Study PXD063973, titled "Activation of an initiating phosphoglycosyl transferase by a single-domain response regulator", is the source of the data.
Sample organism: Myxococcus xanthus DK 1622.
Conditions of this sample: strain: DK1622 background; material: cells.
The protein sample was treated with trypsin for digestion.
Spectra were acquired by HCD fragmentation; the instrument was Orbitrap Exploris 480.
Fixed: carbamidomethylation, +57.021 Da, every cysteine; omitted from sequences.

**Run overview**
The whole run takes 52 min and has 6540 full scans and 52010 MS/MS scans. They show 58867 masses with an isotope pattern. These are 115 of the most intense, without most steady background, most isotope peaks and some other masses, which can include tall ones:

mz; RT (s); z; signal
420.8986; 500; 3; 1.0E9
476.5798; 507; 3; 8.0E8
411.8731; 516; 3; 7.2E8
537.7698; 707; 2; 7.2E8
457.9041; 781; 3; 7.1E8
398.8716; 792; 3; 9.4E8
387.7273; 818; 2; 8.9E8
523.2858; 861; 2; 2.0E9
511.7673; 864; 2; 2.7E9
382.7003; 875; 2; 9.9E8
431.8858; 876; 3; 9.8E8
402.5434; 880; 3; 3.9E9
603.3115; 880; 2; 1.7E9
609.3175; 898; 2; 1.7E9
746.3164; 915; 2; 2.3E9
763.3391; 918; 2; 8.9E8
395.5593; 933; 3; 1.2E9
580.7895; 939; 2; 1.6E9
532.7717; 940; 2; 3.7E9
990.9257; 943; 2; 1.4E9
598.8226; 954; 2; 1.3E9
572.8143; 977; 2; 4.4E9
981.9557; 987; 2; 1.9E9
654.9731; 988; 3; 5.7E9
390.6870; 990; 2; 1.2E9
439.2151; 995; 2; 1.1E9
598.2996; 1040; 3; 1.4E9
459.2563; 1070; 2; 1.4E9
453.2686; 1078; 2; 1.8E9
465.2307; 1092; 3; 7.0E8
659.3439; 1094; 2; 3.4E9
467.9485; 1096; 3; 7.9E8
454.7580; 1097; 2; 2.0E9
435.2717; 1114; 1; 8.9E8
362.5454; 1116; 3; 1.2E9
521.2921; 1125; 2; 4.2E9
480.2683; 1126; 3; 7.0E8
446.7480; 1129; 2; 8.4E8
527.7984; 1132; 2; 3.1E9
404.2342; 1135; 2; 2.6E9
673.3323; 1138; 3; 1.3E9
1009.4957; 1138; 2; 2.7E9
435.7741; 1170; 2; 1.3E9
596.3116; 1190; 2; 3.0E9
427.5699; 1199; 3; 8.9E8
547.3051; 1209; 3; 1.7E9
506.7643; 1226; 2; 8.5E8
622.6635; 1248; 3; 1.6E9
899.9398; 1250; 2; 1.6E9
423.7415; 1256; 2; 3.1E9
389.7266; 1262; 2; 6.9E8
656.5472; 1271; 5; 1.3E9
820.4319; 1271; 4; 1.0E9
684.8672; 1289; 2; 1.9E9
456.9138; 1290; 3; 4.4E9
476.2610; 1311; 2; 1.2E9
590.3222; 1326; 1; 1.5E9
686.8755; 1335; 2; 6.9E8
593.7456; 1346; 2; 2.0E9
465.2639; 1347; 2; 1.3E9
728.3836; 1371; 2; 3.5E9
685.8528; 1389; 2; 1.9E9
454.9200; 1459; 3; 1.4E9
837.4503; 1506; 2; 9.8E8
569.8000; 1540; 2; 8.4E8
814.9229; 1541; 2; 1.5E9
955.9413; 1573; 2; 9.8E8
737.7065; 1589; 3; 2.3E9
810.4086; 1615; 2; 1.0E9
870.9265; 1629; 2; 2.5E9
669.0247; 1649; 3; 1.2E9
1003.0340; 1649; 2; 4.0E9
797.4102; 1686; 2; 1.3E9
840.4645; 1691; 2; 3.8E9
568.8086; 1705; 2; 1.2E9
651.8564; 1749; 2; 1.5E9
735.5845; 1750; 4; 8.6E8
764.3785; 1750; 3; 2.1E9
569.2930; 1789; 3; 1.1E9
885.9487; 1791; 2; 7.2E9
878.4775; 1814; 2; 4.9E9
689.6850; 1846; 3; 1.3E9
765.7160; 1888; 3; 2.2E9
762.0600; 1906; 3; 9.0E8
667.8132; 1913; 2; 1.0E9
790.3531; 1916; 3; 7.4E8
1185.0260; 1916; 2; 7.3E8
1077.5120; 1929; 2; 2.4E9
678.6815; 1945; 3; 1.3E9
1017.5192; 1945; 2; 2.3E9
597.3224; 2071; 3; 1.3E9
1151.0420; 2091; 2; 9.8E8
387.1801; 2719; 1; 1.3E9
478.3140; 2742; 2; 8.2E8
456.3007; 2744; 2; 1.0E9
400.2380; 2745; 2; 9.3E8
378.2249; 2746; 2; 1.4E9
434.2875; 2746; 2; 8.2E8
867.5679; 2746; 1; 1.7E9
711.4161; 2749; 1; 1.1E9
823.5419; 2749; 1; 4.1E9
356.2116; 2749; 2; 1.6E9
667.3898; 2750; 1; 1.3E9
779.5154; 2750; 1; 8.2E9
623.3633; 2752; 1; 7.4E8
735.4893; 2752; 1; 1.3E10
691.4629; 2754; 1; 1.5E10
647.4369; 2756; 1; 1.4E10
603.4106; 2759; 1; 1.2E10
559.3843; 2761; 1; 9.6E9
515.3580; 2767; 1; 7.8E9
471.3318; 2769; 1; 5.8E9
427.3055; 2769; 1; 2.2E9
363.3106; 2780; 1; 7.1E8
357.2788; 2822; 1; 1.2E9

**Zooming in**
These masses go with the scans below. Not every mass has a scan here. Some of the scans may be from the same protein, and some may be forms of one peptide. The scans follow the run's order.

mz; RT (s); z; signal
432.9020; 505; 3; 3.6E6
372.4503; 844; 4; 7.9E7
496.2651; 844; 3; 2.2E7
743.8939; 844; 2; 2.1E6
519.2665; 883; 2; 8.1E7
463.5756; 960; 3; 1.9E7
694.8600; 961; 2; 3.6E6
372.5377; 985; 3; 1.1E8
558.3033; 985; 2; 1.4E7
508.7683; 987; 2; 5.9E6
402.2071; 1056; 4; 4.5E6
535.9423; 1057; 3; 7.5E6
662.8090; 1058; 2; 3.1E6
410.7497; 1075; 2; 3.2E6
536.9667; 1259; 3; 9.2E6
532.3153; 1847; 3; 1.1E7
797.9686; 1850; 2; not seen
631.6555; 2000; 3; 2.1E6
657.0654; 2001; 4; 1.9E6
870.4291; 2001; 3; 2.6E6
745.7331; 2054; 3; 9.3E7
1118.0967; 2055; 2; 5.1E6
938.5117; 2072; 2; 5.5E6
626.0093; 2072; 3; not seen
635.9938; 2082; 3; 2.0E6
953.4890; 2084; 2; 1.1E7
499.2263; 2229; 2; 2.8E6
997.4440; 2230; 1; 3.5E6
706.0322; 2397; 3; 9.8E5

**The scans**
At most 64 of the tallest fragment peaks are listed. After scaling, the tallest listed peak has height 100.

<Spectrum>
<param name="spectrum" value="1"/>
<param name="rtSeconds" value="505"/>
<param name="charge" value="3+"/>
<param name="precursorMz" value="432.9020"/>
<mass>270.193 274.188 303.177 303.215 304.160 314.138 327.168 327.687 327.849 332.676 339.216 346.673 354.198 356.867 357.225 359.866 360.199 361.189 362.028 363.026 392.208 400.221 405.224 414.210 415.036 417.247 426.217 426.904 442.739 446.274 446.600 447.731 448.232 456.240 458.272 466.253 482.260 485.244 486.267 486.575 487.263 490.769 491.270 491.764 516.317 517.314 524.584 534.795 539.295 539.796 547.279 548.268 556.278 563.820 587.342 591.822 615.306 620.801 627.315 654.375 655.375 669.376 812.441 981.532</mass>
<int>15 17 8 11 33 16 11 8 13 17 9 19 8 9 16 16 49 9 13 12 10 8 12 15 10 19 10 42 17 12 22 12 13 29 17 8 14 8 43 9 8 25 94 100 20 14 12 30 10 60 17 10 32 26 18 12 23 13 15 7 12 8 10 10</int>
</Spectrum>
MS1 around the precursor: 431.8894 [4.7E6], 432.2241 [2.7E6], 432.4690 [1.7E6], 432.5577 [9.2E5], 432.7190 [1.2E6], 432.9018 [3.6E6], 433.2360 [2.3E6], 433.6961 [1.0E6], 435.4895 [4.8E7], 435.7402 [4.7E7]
Annotated peaks:
304.16: y2
327.85: y8^3+
346.67: b6-H2O^2+
354.20: y6-NH3^2+
400.22: y3-NH3
417.25: y3
426.90: prec-H2O^3+
482.26: y8-H2O^2+
491.27: y8^2+
516.32: y4
534.80: y9^2+
587.34: y5
981.53: y8
Call: EVSKEHAVIER
Confidence: confident

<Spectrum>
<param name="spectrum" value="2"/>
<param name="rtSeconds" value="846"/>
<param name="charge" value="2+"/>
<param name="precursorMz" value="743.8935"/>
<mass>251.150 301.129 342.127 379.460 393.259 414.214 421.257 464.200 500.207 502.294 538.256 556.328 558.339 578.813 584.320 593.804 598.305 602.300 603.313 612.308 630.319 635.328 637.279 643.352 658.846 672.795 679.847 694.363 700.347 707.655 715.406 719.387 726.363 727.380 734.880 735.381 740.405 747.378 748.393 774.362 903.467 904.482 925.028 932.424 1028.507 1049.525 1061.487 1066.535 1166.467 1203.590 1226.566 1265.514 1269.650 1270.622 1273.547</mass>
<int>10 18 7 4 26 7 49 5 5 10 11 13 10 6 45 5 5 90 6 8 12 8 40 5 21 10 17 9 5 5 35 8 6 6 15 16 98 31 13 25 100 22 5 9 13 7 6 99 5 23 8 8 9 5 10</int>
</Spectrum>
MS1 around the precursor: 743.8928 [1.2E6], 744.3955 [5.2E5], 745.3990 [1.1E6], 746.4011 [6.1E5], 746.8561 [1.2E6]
Annotated peaks:
251.15: int. IH
301.13: int. HY
393.26: a4
414.21: int. IHY
421.26: b4
556.33: a5
584.32: b5
602.30: y10^2+
635.33: b11^2+
643.35: y6
658.85: y11^2+
694.36: y12^2+
719.39: a6
734.88: prec-H2O^2+
735.38: prec-NH3^2+
740.41: y7
747.38: b6
903.47: y8
1049.53: y9-NH3
1066.54: y9
1203.59: y10
1269.65: b11
Call: VAIHYYPPRGDAK
Confidence: confident

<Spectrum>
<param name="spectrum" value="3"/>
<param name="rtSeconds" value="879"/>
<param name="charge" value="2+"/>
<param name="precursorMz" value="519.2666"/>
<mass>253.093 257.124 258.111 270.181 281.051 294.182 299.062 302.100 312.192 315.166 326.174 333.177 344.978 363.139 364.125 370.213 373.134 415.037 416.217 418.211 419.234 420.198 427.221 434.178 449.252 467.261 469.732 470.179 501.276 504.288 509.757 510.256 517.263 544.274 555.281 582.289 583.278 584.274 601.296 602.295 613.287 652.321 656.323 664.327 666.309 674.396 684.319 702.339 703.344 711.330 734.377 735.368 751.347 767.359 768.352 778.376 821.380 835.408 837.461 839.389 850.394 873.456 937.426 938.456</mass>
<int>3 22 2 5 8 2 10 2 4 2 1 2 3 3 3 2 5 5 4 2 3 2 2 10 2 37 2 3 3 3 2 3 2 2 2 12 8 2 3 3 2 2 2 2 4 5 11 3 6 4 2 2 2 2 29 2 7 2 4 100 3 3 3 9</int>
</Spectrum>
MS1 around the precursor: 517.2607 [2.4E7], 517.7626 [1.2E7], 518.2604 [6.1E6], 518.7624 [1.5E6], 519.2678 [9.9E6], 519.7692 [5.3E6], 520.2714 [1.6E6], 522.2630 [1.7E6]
Annotated peaks:
257.12: y2
270.18: b3
294.18: int. PIT-H2O
302.10: int. GED
312.19: int. PIT
373.13: int. AGED
420.20: y8^2+
427.22: int. DPIT
449.25: y4-H2O
467.26: y4
469.73: y9^2+
510.26: prec-H2O^2+
582.29: y5
711.33: y6
768.35: y7
821.38: y8-H2O
839.39: y8
938.46: y9
Call: VVAGEDPITH
Confidence: confident

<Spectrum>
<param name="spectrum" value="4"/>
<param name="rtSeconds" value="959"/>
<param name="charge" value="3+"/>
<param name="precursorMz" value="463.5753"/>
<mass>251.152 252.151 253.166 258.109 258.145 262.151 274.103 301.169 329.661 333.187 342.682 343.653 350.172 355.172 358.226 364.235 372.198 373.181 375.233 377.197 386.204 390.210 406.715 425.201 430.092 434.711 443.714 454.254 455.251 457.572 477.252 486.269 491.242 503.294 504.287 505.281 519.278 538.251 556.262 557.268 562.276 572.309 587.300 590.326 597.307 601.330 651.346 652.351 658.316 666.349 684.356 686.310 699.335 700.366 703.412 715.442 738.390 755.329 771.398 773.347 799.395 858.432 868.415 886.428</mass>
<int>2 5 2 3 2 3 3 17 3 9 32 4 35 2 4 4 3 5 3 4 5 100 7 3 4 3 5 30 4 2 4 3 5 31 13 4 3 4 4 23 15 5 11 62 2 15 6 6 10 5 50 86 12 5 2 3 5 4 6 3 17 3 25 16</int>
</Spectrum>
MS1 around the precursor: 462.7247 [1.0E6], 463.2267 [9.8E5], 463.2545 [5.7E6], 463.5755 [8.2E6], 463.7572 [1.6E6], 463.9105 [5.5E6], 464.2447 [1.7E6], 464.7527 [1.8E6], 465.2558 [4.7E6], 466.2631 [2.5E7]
Annotated peaks:
252.15: y5^2+
253.17: b2-NH3
258.15: int. SLG
262.15: y2
333.19: y3
372.20: y4-H2O
373.18: y4-NH3
390.21: y4
434.71: b8-H2O^2+
443.71: b8^2+
457.57: prec-H2O^3+
486.27: y5-NH3
503.29: y5
557.27: b5
590.33: y6
658.32: a6
686.31: b6
703.41: y7
771.40: a7
799.40: b7
858.43: a8
868.42: b8-H2O
886.43: b8
Call: LRDGDEISLGASR
Confidence: confident

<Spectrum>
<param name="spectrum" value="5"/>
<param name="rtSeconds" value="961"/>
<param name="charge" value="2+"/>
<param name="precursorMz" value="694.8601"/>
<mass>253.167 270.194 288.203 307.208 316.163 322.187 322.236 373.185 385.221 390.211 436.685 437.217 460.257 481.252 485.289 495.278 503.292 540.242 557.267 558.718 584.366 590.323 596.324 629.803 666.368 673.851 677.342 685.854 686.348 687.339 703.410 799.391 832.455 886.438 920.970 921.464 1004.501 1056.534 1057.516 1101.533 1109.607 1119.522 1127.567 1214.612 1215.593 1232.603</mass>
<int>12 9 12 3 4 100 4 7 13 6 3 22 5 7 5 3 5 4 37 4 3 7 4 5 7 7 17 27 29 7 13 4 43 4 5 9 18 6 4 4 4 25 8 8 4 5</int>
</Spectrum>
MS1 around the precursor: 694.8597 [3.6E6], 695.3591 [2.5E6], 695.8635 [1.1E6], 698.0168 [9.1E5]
Same neutral mass as scan 4, in a different charge state and at about the same time. The peaks in common include scan 4's b5, b7, b8, y4, y5, y6 and y7.
Annotated peaks:
253.17: b2-NH3
270.19: b2
316.16: y3-NH3
373.19: y4-NH3
385.22: b3
390.21: y4
485.29: y5-H2O
503.29: y5
540.24: b5-NH3
557.27: b5
590.32: y6
629.80: y12-NH3^2+
685.85: prec-H2O^2+
686.35: prec-NH3^2+
703.41: y7
799.39: b7
832.46: y8
886.44: b8
1004.50: y10
1056.53: b10
1101.53: y11-H2O
1119.52: y11
1127.57: b11
1214.61: b12
Call: LRDGDEISLGASR
Confidence: confident

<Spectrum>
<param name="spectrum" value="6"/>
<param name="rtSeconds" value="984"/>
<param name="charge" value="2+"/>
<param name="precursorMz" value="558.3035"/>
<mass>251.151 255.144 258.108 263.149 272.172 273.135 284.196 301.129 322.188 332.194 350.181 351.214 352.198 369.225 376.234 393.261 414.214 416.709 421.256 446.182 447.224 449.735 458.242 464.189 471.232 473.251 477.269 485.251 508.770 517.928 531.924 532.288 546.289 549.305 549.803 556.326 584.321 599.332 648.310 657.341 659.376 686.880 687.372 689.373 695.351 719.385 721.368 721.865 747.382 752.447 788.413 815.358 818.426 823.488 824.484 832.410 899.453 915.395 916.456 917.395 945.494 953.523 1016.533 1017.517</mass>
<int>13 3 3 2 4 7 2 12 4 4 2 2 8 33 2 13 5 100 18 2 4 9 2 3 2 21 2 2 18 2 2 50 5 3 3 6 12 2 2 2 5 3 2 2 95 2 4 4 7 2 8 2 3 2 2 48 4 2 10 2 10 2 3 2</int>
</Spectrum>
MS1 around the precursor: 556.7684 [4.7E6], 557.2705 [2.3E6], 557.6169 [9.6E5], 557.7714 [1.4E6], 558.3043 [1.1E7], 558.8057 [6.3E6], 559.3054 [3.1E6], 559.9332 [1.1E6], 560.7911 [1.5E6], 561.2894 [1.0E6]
Relative to scan 2, this peptide measures about 371.18 Da lighter. Shared peaks include scan 2's b4, b5 and b6. Moved by the same mass: that scan's y6 to 272.17 (y2 here), y7 to 369.23 (y3 here), y8 to 532.29 (y4 here), y9 to 695.35 (y5 here), y10 to 832.41 (y6 here).
Annotated peaks:
251.15: int. IH
255.14: y2-NH3
272.17: y2
273.14: int. HY-CO
284.20: b3
301.13: int. HY
322.19: int. AIH
351.21: y3-H2O
352.20: y3-NH3
369.23: y3
393.26: a4
414.21: int. IHY
416.71: y6^2+
421.26: b4
473.25: y7^2+
485.25: int. AIHY
508.77: y8^2+
532.29: y4
556.33: a5
584.32: b5
695.35: y5
719.39: a6
747.38: b6
832.41: y6
945.49: y7
1016.53: y8
Call: VAIHYYPPR
Confidence: confident

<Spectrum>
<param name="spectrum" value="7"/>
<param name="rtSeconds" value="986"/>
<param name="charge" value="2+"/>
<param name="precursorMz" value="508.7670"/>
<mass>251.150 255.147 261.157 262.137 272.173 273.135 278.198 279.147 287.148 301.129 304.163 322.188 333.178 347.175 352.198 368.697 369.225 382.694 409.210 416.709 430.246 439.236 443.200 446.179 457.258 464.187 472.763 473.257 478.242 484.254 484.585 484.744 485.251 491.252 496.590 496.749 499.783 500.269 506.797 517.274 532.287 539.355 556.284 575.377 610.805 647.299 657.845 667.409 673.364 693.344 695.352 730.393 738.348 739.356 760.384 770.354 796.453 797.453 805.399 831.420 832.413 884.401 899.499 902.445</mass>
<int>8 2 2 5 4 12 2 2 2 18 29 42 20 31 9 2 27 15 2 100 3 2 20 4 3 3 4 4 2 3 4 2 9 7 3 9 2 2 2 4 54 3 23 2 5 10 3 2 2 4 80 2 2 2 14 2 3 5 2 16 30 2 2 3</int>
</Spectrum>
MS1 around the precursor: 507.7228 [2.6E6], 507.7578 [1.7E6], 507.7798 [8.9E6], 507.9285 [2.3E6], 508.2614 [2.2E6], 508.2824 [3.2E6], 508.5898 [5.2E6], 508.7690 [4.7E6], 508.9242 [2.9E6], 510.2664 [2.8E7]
Compared with scan 6, this peptide measures about 99.07 Da lighter. Recurring here: that scan's y2, y3, y4, y5, y6 and y6^2+. Moved by the same mass: scan 6's b4 to 322.19 (b3 here), b5 to 485.25 (b4 here).
Annotated peaks:
251.15: int. IH
255.15: y2-NH3
272.17: y2
273.14: int. HY-CO
301.13: int. HY
322.19: b3
352.20: y3-NH3
369.23: y3
416.71: y6^2+
457.26: a4
485.25: b4
532.29: y4
695.35: y5
832.41: y6
Call: AIHYYPPR
Confidence: confident

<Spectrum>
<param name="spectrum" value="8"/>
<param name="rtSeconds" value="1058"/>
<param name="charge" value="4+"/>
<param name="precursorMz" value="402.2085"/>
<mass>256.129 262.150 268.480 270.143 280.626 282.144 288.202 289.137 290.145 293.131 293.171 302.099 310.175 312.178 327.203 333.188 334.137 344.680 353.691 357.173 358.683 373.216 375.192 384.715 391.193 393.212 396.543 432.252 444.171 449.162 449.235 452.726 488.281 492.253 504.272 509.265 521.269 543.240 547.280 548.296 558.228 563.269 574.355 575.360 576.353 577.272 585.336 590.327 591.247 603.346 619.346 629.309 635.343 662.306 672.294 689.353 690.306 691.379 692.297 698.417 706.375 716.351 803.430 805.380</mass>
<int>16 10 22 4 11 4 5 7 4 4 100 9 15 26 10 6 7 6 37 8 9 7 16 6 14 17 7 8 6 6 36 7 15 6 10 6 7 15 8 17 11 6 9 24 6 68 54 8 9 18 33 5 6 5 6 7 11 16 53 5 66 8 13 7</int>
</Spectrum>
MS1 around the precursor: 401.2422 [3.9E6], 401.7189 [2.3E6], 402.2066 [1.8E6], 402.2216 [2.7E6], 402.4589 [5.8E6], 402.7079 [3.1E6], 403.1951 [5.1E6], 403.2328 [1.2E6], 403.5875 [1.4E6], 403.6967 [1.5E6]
Annotated peaks:
256.13: int. PSA
268.48: y7^3+
302.10: int. DGE
310.18: y5^2+
312.18: y2
334.14: int. GEF
344.68: y6-H2O^2+
353.69: y6^2+
357.17: b4
393.21: y7-H2O^2+
449.24: y3
492.25: int. PSAVH
543.24: b6
548.30: y4
619.35: y5
672.29: b7-H2O
689.35: y6-NH3
690.31: b7
706.38: y6
716.35: b14^2+
803.43: y7
Call: VAADGEFIPSAVHHR
Confidence: confident

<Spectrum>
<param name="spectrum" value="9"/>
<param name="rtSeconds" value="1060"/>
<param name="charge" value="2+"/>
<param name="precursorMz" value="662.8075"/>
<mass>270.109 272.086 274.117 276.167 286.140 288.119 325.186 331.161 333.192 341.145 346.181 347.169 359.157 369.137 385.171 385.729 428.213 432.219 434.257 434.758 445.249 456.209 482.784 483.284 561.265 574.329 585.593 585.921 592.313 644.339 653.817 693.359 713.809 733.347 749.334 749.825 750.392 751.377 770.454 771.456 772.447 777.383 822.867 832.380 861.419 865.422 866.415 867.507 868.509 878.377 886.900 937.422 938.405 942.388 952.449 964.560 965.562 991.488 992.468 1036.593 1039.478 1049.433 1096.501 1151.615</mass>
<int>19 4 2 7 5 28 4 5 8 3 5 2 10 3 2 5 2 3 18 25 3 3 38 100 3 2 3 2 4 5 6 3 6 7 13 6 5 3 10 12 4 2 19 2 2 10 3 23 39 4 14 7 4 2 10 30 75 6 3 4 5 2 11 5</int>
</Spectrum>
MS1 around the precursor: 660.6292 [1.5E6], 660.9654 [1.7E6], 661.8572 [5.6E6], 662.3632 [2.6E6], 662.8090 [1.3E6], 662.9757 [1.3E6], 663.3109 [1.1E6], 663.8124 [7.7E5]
Annotated peaks:
286.14: b3
346.18: y3
445.25: y4
592.31: y5
653.82: prec-H2O^2+
693.36: y6
750.39: y7
865.42: y8
952.45: y9
1039.48: y10
1096.50: y11
Call: DLGSSN(deam)GTFVNGR
Confidence: fairly confident

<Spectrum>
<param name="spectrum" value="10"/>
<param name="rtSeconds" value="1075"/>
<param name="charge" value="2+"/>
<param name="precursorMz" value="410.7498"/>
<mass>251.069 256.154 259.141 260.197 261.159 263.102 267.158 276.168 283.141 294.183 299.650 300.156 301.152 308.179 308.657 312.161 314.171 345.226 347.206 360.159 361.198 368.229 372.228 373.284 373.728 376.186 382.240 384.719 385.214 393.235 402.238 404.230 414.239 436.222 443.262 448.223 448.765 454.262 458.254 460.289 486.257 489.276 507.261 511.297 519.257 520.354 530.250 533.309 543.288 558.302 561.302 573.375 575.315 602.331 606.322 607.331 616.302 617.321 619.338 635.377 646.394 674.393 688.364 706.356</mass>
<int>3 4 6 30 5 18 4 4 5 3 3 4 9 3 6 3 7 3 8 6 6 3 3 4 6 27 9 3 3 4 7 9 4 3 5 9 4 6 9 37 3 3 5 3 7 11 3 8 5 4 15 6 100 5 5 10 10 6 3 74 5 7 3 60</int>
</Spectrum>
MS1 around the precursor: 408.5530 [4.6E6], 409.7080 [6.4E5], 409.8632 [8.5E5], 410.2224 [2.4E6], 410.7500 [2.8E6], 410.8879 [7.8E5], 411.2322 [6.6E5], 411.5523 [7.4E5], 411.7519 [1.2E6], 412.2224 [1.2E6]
Annotated peaks:
260.20: y2
283.14: b3-H2O
301.15: b3
373.28: y3
373.73: y6-NH3^2+
376.19: int. DFI
382.24: y6^2+
402.24: prec-NH3^2+
448.22: b4
489.28: int. DFIL
520.35: y4
533.31: a5
543.29: b5-H2O
561.30: b5
635.38: y5
646.39: a6
674.39: b6
Call: GKDFILK
Confidence: confident

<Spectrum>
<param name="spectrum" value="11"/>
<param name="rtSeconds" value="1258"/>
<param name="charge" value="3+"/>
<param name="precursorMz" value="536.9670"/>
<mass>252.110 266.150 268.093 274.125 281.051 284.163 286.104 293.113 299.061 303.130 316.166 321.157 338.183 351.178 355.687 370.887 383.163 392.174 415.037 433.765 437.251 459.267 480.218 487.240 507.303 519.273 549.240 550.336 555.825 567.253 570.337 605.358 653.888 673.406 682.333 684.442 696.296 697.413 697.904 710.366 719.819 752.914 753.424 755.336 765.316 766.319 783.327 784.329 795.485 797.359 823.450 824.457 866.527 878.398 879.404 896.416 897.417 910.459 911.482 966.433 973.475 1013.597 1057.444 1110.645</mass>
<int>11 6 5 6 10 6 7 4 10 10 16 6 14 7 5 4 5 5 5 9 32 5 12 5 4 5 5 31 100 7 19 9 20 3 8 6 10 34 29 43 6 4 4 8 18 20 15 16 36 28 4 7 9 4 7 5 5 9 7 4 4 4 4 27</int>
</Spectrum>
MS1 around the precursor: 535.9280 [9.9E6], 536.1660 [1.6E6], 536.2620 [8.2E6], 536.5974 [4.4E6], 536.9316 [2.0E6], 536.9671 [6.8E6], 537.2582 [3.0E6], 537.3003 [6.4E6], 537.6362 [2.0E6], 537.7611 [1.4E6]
Annotated peaks:
266.15: int. SPV-H2O
284.16: int. SPV
286.10: b3-NH3
303.13: b3
316.17: int. PFA
433.77: y8^2+
507.30: y9^2+
555.83: y10^2+
570.34: y5
605.36: y11^2+
653.89: y12^2+
752.91: y14-NH3^2+
795.49: y7
866.53: y8
1013.60: y9
1110.65: y10
Call: SQSPVPFAPKPGQIR
Confidence: confident

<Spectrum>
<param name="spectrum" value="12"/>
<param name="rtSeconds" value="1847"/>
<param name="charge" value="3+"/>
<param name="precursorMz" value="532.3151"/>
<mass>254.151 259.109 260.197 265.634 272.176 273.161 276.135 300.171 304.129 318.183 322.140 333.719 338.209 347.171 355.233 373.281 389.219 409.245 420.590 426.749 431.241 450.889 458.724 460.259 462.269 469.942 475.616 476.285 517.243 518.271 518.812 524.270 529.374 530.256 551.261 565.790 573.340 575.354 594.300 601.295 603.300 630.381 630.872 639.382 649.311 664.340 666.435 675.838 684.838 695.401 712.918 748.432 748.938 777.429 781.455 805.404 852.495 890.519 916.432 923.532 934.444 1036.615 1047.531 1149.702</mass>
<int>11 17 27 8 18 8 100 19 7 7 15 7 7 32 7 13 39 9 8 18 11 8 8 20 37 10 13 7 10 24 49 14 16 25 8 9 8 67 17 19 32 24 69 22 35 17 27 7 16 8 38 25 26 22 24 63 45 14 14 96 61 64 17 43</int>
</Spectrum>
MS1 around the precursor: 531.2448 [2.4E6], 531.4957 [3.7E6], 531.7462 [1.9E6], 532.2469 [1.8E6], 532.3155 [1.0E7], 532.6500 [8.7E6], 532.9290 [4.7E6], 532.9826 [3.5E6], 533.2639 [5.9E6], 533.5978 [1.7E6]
Annotated peaks:
260.20: y2
276.14: int. FQ
300.17: b3-H2O
318.18: b3
333.72: y6^2+
347.17: int. AFQ
355.23: int. QLL
373.28: y3
389.22: int. FQL
426.75: y8^2+
460.26: int. AFQL
462.27: y9^2+
475.62: y13^3+
518.81: y10^2+
529.37: y5
575.35: y11^2+
630.38: y12-H2O^2+
630.87: y12-NH3^2+
639.38: y12^2+
666.44: y6
712.92: y13^2+
748.43: y14^2+
748.94: y14^2+ iso1
781.46: y7
852.50: y8
923.53: y9
1036.62: y10
1149.70: y11
Call: VAFQLLAADHGVILK
Confidence: confident

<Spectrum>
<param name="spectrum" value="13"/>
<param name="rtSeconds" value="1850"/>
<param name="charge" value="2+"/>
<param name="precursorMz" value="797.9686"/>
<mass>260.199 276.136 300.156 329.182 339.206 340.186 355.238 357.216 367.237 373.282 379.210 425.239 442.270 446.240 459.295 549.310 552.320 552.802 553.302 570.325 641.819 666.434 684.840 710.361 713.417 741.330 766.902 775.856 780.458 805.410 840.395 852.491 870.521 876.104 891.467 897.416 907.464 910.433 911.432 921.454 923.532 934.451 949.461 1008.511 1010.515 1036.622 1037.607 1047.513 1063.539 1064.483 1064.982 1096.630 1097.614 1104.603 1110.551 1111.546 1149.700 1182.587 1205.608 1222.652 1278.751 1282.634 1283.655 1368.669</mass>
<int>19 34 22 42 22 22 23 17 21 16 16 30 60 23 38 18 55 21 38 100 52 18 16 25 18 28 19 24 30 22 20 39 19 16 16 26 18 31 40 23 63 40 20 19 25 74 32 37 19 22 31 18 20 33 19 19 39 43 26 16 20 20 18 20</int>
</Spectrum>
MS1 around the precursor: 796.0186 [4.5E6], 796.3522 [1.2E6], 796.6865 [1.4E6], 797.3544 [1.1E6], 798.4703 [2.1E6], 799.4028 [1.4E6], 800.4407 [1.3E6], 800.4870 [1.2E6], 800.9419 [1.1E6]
The same neutral mass as scan 12, in a different charge state and at about the same time. The peaks in common include scan 12's y2, y3, y6, y8, y9, y10 and y11.
Annotated peaks:
260.20: y2
373.28: y3
446.24: b4
553.30: b11-H2O^2+
666.43: y6
852.49: y8
923.53: y9
1036.62: y10
1149.70: y11
1205.61: b12-NH3
1222.65: b12
Call: VAFQLLAADHGVILK
Confidence: confident

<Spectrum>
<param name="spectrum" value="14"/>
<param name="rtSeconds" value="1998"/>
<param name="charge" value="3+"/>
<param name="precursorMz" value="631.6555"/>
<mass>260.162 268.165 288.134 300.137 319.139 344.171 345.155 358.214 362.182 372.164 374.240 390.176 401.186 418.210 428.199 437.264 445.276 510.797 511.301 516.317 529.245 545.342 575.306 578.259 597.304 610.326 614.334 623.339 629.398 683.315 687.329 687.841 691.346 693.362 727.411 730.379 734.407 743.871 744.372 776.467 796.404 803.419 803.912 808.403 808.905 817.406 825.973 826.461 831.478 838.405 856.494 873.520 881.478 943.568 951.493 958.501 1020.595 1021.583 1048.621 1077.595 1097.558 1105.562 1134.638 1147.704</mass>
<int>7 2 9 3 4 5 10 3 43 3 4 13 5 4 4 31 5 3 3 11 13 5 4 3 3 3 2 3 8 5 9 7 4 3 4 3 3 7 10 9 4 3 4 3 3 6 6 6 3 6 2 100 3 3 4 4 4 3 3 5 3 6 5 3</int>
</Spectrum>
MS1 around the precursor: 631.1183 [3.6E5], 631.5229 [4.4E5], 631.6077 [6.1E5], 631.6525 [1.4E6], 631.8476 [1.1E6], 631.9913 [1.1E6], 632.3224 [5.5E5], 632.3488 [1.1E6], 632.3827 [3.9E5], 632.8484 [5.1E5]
Annotated peaks:
260.16: y2
401.19: b4
529.25: b5
683.32: b7
687.33: b13^2+
743.87: b14^2+
744.37: b14^2+ iso1
796.40: b8
808.40: b15-H2O^2+
808.91: b15-H2O^2+ iso1
817.41: b15^2+
1097.56: y9
Call: TPMAQPGLPVEHDLFIQ
Confidence: leaning

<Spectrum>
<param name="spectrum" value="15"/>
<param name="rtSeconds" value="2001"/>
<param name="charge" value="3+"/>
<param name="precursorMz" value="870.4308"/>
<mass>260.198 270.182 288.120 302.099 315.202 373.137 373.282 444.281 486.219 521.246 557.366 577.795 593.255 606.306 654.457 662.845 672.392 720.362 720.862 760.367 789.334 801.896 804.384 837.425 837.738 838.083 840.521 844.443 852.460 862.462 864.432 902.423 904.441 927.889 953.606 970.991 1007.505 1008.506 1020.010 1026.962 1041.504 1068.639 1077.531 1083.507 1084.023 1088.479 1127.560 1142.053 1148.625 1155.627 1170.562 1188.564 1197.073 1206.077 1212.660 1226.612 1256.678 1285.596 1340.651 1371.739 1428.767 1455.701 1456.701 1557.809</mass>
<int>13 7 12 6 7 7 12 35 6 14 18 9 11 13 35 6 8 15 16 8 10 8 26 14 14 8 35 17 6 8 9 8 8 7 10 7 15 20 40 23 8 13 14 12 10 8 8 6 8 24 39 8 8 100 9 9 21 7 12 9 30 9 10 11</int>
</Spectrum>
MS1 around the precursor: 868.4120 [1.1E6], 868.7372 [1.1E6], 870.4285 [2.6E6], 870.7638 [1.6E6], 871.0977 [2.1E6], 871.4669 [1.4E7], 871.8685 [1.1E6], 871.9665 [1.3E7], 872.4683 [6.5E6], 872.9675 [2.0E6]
Annotated peaks:
270.18: b3
444.28: y4
557.37: y5
577.80: b11^2+
593.26: b6
606.31: b12^2+
662.85: b13^2+
672.39: y6
720.36: b14^2+
720.86: b14^2+ iso1
801.90: b15^2+
804.38: y22^3+
844.44: y8
864.43: prec-H2O^3+
904.44: b9
1007.51: y9
1026.96: b19^2+
1041.50: b10
1077.53: y19^2+
1083.51: b20^2+
1142.05: y20^2+
1170.56: y10
1188.56: b22^2+
1197.07: y22-H2O^2+
1206.08: y22^2+
1285.60: y11
1455.70: y13
1456.70: y13 iso1
Call: VVAGEDPITHLGLDYYGDDLPLSK plus a sodium ion in place of a proton (+21.982 Da), site not determined
Confidence: fairly confident

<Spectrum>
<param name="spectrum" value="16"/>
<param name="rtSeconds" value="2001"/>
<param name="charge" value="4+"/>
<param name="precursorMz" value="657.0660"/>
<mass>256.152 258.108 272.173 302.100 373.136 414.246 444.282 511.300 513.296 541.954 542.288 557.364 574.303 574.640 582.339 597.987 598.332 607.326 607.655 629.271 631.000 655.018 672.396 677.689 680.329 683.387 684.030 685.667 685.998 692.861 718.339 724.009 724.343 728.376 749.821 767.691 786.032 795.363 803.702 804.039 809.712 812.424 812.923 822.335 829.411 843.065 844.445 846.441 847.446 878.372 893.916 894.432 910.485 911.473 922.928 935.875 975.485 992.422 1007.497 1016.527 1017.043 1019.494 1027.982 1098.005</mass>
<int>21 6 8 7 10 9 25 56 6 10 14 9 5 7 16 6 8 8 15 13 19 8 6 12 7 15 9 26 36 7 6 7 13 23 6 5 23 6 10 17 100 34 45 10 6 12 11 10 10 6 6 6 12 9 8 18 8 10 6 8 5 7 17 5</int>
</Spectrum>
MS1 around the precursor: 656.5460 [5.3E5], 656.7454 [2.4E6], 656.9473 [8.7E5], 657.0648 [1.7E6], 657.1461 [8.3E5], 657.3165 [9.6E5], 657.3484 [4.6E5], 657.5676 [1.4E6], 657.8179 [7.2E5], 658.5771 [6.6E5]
Annotated peaks:
258.11: int. AGE
302.10: int. GED
373.14: int. AGED
444.28: y4
557.36: y5
672.40: y6
685.67: y18^3+
686.00: y18^3+ iso1
724.01: y19^3+
724.34: y19^3+ iso1
786.03: y21^3+
795.36: y14-NH3^2+
809.71: y22^3+
844.45: y8
922.93: y16^2+
1007.50: y9
1019.49: y18-NH3^2+
1027.98: y18^2+
Call: VVAGEDPITHLGLDYYGDDLPLSK with a calcium ion in place of two protons (+37.947 Da); the site is not settled
Confidence: tentative

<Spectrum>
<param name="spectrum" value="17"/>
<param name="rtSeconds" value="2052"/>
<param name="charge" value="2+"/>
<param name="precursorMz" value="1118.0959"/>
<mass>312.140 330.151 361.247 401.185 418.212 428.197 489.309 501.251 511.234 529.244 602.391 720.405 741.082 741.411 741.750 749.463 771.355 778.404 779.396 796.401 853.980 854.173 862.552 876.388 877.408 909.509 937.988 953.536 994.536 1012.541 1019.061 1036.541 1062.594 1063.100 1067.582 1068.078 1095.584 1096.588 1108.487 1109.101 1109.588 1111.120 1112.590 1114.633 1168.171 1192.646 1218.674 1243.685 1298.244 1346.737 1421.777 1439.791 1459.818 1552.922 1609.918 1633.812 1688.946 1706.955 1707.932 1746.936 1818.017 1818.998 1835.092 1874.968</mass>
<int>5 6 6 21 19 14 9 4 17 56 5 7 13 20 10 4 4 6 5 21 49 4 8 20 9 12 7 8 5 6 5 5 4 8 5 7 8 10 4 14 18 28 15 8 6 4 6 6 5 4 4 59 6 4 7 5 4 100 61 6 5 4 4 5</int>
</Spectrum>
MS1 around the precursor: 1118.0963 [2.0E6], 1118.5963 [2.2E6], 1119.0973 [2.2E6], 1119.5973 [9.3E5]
Annotated peaks:
312.14: b3-H2O
330.15: b3
361.25: y3
401.19: b4
489.31: y4
501.25: a5
511.23: b5-H2O
529.24: b5
602.39: y5
720.41: y12^2+
749.46: y6
778.40: b8-H2O
779.40: b8-NH3
796.40: b8
853.98: y15^2+
862.55: y7
909.51: y16-NH3^2+
937.99: b17^2+
953.54: y17^2+
994.54: b18^2+
1019.06: y18^2+
1036.54: b19-NH3^2+
1067.58: y19^2+
1068.08: y19^2+ iso1
1109.10: prec-H2O^2+
1109.59: prec-NH3^2+
1114.63: y9
1243.69: y10
1421.78: y12-H2O
1439.79: y12
1609.92: y14
1633.81: b15
1688.95: y15-H2O
1706.96: y15
1746.94: b16
1818.02: y16-NH3
1874.97: b17
Call: TPMAQPGLPVEHDLFIQLTK
Confidence: confident

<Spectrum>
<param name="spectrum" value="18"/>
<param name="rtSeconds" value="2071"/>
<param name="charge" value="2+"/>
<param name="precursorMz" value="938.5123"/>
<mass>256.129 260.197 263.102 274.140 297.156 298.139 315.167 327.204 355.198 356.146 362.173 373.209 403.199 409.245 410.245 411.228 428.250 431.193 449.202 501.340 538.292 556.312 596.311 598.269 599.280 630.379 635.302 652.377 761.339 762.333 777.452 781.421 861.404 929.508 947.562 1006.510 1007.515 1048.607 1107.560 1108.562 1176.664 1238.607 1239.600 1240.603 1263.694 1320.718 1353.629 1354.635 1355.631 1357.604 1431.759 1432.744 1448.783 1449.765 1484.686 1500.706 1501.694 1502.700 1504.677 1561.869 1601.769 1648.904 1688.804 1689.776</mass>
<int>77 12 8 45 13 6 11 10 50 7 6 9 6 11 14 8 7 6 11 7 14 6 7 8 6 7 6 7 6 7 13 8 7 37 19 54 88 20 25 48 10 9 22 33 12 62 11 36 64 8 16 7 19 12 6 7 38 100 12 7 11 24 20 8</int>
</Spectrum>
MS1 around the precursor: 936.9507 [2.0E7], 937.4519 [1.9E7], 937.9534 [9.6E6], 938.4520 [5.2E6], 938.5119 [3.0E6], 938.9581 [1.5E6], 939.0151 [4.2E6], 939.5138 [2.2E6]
Annotated peaks:
260.20: y2
297.16: b3-H2O
298.14: b3-NH3
315.17: b3
410.25: b4-H2O
411.23: b4-NH3
428.25: b4
501.34: y4
538.29: b5-H2O
556.31: b5
596.31: b6-NH3
630.38: y5
777.45: y6
929.51: prec-H2O^2+
947.56: y8
1048.61: y9
1176.66: y10
1263.69: y11
1320.72: y12
1431.76: y13-NH3
1448.78: y13
1561.87: y14
1648.90: y15
Call: QVSLQGSQTGLFEQILK
Confidence: confident
Likely co-fragmented peptide: SVSVFDMTPEELEYVK (2+, m/z 936.95): b3 274.14, b4 373.21, y3 409.25, b6 635.30, y8 1006.51, y9 1107.56, y10 1238.61, y11 1353.63

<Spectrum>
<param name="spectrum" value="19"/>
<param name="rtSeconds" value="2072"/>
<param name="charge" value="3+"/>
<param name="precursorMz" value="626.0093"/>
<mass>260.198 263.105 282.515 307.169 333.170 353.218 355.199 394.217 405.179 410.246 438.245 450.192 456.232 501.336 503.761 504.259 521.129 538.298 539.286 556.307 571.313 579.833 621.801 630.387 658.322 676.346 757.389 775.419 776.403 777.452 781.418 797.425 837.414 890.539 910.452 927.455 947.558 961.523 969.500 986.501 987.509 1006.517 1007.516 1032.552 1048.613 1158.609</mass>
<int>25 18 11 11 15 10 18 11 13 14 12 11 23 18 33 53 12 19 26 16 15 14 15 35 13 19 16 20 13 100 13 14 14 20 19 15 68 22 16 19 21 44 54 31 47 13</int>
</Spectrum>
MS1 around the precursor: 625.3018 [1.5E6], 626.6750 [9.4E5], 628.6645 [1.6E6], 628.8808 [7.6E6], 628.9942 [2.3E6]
Same neutral mass as scan 18, in a different charge state and at about the same time. The peaks in common include scan 18's b5, y2, y4, y5, y6, y8 and y9.
Annotated peaks:
260.20: y2
405.18: int. FEQ
410.25: b4-H2O
501.34: y4
538.30: b5-H2O
539.29: b5-NH3
556.31: b5
579.83: y10-H2O^2+
630.39: y5
777.45: y6
781.42: y14^2+
890.54: y7
947.56: y8
986.50: b10
987.51: b10 iso1
1048.61: y9
Call: QVSLQGSQTGLFEQILK
Confidence: confident

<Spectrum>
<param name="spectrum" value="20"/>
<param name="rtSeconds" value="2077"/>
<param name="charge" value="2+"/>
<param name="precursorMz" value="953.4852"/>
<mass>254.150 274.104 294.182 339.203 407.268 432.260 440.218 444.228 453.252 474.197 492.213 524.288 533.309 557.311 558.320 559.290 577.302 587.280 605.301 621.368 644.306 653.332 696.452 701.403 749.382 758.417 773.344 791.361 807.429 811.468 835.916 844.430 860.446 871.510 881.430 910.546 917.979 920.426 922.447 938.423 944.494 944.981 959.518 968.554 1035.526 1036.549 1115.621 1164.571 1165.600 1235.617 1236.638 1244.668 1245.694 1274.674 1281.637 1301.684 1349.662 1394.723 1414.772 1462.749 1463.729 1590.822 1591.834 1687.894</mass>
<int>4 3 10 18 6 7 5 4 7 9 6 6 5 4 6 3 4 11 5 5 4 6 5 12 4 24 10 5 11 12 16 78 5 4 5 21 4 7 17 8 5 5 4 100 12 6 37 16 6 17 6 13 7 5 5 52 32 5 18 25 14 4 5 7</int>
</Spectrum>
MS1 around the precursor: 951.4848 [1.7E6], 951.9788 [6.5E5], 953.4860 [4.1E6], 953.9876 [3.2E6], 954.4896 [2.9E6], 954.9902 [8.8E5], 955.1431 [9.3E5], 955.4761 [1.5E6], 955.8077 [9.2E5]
Annotated peaks:
274.10: int. DGT
339.20: int. LGPA
432.26: y4
474.20: b5-H2O
492.21: b5
533.31: y5
558.32: y11^2+
577.30: a6
587.28: b6-H2O
605.30: b6
644.31: b7-H2O
701.40: y7
758.42: y8
773.34: b8-H2O
791.36: b8
835.92: y17-NH3^2+
844.43: y17^2+
871.51: y9
920.43: b9-H2O
938.42: b9
944.49: prec-H2O^2+
944.98: prec-NH3^2+
968.55: y10
1115.62: y11
1244.67: y12
1301.68: y13
1414.77: y14
1687.89: y17
Call: FADGTLGEFPLGPATSLGR
Confidence: confident

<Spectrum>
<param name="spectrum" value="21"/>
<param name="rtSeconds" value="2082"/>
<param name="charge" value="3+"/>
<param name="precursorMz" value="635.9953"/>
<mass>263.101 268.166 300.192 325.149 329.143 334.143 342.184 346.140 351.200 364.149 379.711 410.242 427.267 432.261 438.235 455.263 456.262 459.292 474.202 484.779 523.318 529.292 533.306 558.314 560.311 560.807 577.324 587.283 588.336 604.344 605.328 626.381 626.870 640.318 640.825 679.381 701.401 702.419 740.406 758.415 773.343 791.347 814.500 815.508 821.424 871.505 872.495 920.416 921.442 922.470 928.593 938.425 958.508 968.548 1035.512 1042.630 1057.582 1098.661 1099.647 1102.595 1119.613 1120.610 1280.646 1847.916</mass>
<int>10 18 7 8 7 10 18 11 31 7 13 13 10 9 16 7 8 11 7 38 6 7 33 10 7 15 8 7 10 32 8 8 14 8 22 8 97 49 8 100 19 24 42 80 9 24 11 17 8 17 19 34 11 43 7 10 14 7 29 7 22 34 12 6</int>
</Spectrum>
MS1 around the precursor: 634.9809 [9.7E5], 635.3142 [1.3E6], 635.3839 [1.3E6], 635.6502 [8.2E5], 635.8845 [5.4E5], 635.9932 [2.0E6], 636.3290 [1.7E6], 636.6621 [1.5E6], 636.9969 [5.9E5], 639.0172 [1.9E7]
The same neutral mass as scan 20, in a different charge state and at about the same time. Recurring here: scan 20's b9, y4, y5, y7, y8, y9, y10 and y11^2+.
Annotated peaks:
268.17: int. PLG
334.14: b3
351.20: y7^2+
379.71: y8^2+
432.26: y4
474.20: b5-H2O
484.78: y10^2+
533.31: y5
558.31: y11^2+
587.28: b6-H2O
604.34: y6
701.40: y7
740.41: y8-H2O
758.42: y8
773.34: b8-H2O
791.35: b8
871.51: y9
920.42: b9-H2O
938.43: b9
968.55: y10
Call: FADGTLGEFPLGPATSLGR
Confidence: confident
Likely co-fragmented peptide: GLGNILLEQALK (2+, m/z 634.88): b5 455.26, y4 459.29, y5 588.34, y7 814.50

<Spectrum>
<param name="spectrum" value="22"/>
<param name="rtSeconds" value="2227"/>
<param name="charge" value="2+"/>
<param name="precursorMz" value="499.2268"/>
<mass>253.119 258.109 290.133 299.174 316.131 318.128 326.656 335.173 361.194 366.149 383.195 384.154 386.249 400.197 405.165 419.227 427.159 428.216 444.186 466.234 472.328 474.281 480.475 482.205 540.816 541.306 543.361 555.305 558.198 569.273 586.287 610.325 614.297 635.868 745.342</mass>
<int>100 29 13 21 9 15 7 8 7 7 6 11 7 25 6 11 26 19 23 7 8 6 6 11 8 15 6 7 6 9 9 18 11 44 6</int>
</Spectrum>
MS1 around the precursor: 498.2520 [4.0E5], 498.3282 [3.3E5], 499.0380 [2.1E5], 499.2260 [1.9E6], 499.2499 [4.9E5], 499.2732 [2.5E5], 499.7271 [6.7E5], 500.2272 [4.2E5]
Annotated peaks:
253.12: y2
299.17: b3
366.15: y3-H2O
384.15: y3
405.17: int. WMS
428.22: b4
614.30: b5
745.34: b6
Call: GIQEWMSF
Confidence: fairly confident

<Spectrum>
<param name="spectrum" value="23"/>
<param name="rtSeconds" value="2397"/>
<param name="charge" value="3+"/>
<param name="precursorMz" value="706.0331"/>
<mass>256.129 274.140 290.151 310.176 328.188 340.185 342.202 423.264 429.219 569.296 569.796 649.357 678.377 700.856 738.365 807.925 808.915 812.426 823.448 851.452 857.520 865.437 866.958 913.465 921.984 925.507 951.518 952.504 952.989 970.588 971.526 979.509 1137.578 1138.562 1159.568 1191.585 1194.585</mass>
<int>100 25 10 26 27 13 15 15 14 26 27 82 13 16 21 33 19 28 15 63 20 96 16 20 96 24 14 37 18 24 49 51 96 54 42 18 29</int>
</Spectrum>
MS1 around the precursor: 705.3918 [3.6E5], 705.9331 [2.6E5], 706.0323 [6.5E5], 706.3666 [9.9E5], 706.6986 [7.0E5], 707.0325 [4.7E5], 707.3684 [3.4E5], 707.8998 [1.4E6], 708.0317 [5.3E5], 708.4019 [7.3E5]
Annotated peaks:
256.13: b3-H2O
274.14: b3
310.18: y2
340.19: int. PEL
423.26: y3
569.30: y9^2+
569.80: y9^2+ iso1
649.36: y5
738.37: b7
812.43: y6
851.45: b8
865.44: y14^2+
913.47: y15-NH3^2+
921.98: y15^2+
925.51: y7
951.52: a9
971.53: y16^2+
979.51: b9
1137.58: y9
1191.59: b11
Call: SSVLDTILQPDLYPELYK with a sodium ion in place of a proton (+21.982 Da); the site is not settled
Confidence: fairly confident

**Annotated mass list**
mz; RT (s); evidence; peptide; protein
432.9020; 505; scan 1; EVSKEHAVIER; Adenylate cyclase (Q1D5D7)
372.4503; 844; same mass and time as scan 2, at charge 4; VAIHYYPPRGDAK; Myo-inositol-1-phosphate synthase (Q1DF51)
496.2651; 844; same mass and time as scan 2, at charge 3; VAIHYYPPRGDAK; Myo-inositol-1-phosphate synthase (Q1DF51)
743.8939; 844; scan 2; VAIHYYPPRGDAK; Myo-inositol-1-phosphate synthase (Q1DF51)
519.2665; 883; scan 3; VVAGEDPITH; Myo-inositol-1-phosphate synthase (Q1DF51)
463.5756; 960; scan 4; LRDGDEISLGASR; Adenylate cyclase (Q1D5D7)
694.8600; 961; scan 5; LRDGDEISLGASR; Adenylate cyclase (Q1D5D7)
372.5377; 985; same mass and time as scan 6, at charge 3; VAIHYYPPR; Myo-inositol-1-phosphate synthase (Q1DF51)
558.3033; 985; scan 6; VAIHYYPPR; Myo-inositol-1-phosphate synthase (Q1DF51)
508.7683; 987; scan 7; AIHYYPPR; Myo-inositol-1-phosphate synthase (Q1DF51)
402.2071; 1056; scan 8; VAADGEFIPSAVHHR; Adenylate cyclase (Q1D5D7)
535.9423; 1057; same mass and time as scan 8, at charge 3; VAADGEFIPSAVHHR; Adenylate cyclase (Q1D5D7)
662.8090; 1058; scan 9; DLGSSN(deam)GTFVNGR; Adenylate cyclase (Q1D5D7)
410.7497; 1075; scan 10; GKDFILK; Adenylate cyclase (Q1D5D7)
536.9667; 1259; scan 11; SQSPVPFAPKPGQIR; Adenylate cyclase (Q1D5D7)
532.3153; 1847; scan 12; VAFQLLAADHGVILK; Adenylate cyclase (Q1D5D7)
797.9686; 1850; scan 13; VAFQLLAADHGVILK; Adenylate cyclase (Q1D5D7)
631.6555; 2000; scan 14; TPMAQPGLPVEHDLFIQ (uncertain); Myo-inositol-1-phosphate synthase (Q1DF51), if the peptide is right
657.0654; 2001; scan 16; VVAGEDPITHLGLDYYGDDLPLSK and a calcium ion in place of two protons (+37.947 Da), position not fixed by the fragments (only a guess); Myo-inositol-1-phosphate synthase (Q1DF51), if the peptide is right
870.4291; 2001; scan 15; VVAGEDPITHLGLDYYGDDLPLSK plus a sodium ion in place of a proton (+21.982 Da), site not determined; Myo-inositol-1-phosphate synthase (Q1DF51)
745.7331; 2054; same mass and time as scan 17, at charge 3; TPMAQPGLPVEHDLFIQLTK; Myo-inositol-1-phosphate synthase (Q1DF51)
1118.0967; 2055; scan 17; TPMAQPGLPVEHDLFIQLTK; Myo-inositol-1-phosphate synthase (Q1DF51)
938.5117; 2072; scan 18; QVSLQGSQTGLFEQILK; Adenylate cyclase (Q1D5D7)
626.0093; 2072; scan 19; QVSLQGSQTGLFEQILK; Adenylate cyclase (Q1D5D7)
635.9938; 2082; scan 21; FADGTLGEFPLGPATSLGR; Adenylate cyclase (Q1D5D7)
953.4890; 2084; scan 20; FADGTLGEFPLGPATSLGR; Adenylate cyclase (Q1D5D7)
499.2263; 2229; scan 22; GIQEWMSF; Myo-inositol-1-phosphate synthase (Q1DF51)
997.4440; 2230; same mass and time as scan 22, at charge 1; GIQEWMSF; Myo-inositol-1-phosphate synthase (Q1DF51)
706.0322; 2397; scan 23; SSVLDTILQPDLYPELYK with a sodium ion in place of a proton (+21.982 Da); the site is not settled; Myo-inositol-1-phosphate synthase (Q1DF51)

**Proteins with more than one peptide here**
- Scans 1, 4, 5, 8, 9, 10, 11, 12, 13, 18, 19, 20 and 21: 9 peptides of Adenylate cyclase (MXAN_3956, Q1D5D7). These scans cover residues 25-39, 47-65, 77-87, 89-108, 115-127 and 198-244 of its 577 residues.
- Scans 2, 3, 6, 7, 15, 17, 22 and 23: 8 peptides of Myo-inositol-1-phosphate synthase (MXAN_0452, Q1DF51). These scans cover residues 298-315, 321-333, 384-391, 395-414 and 421-444 of its 444 residues. Scans 14 and 16 may belong here too.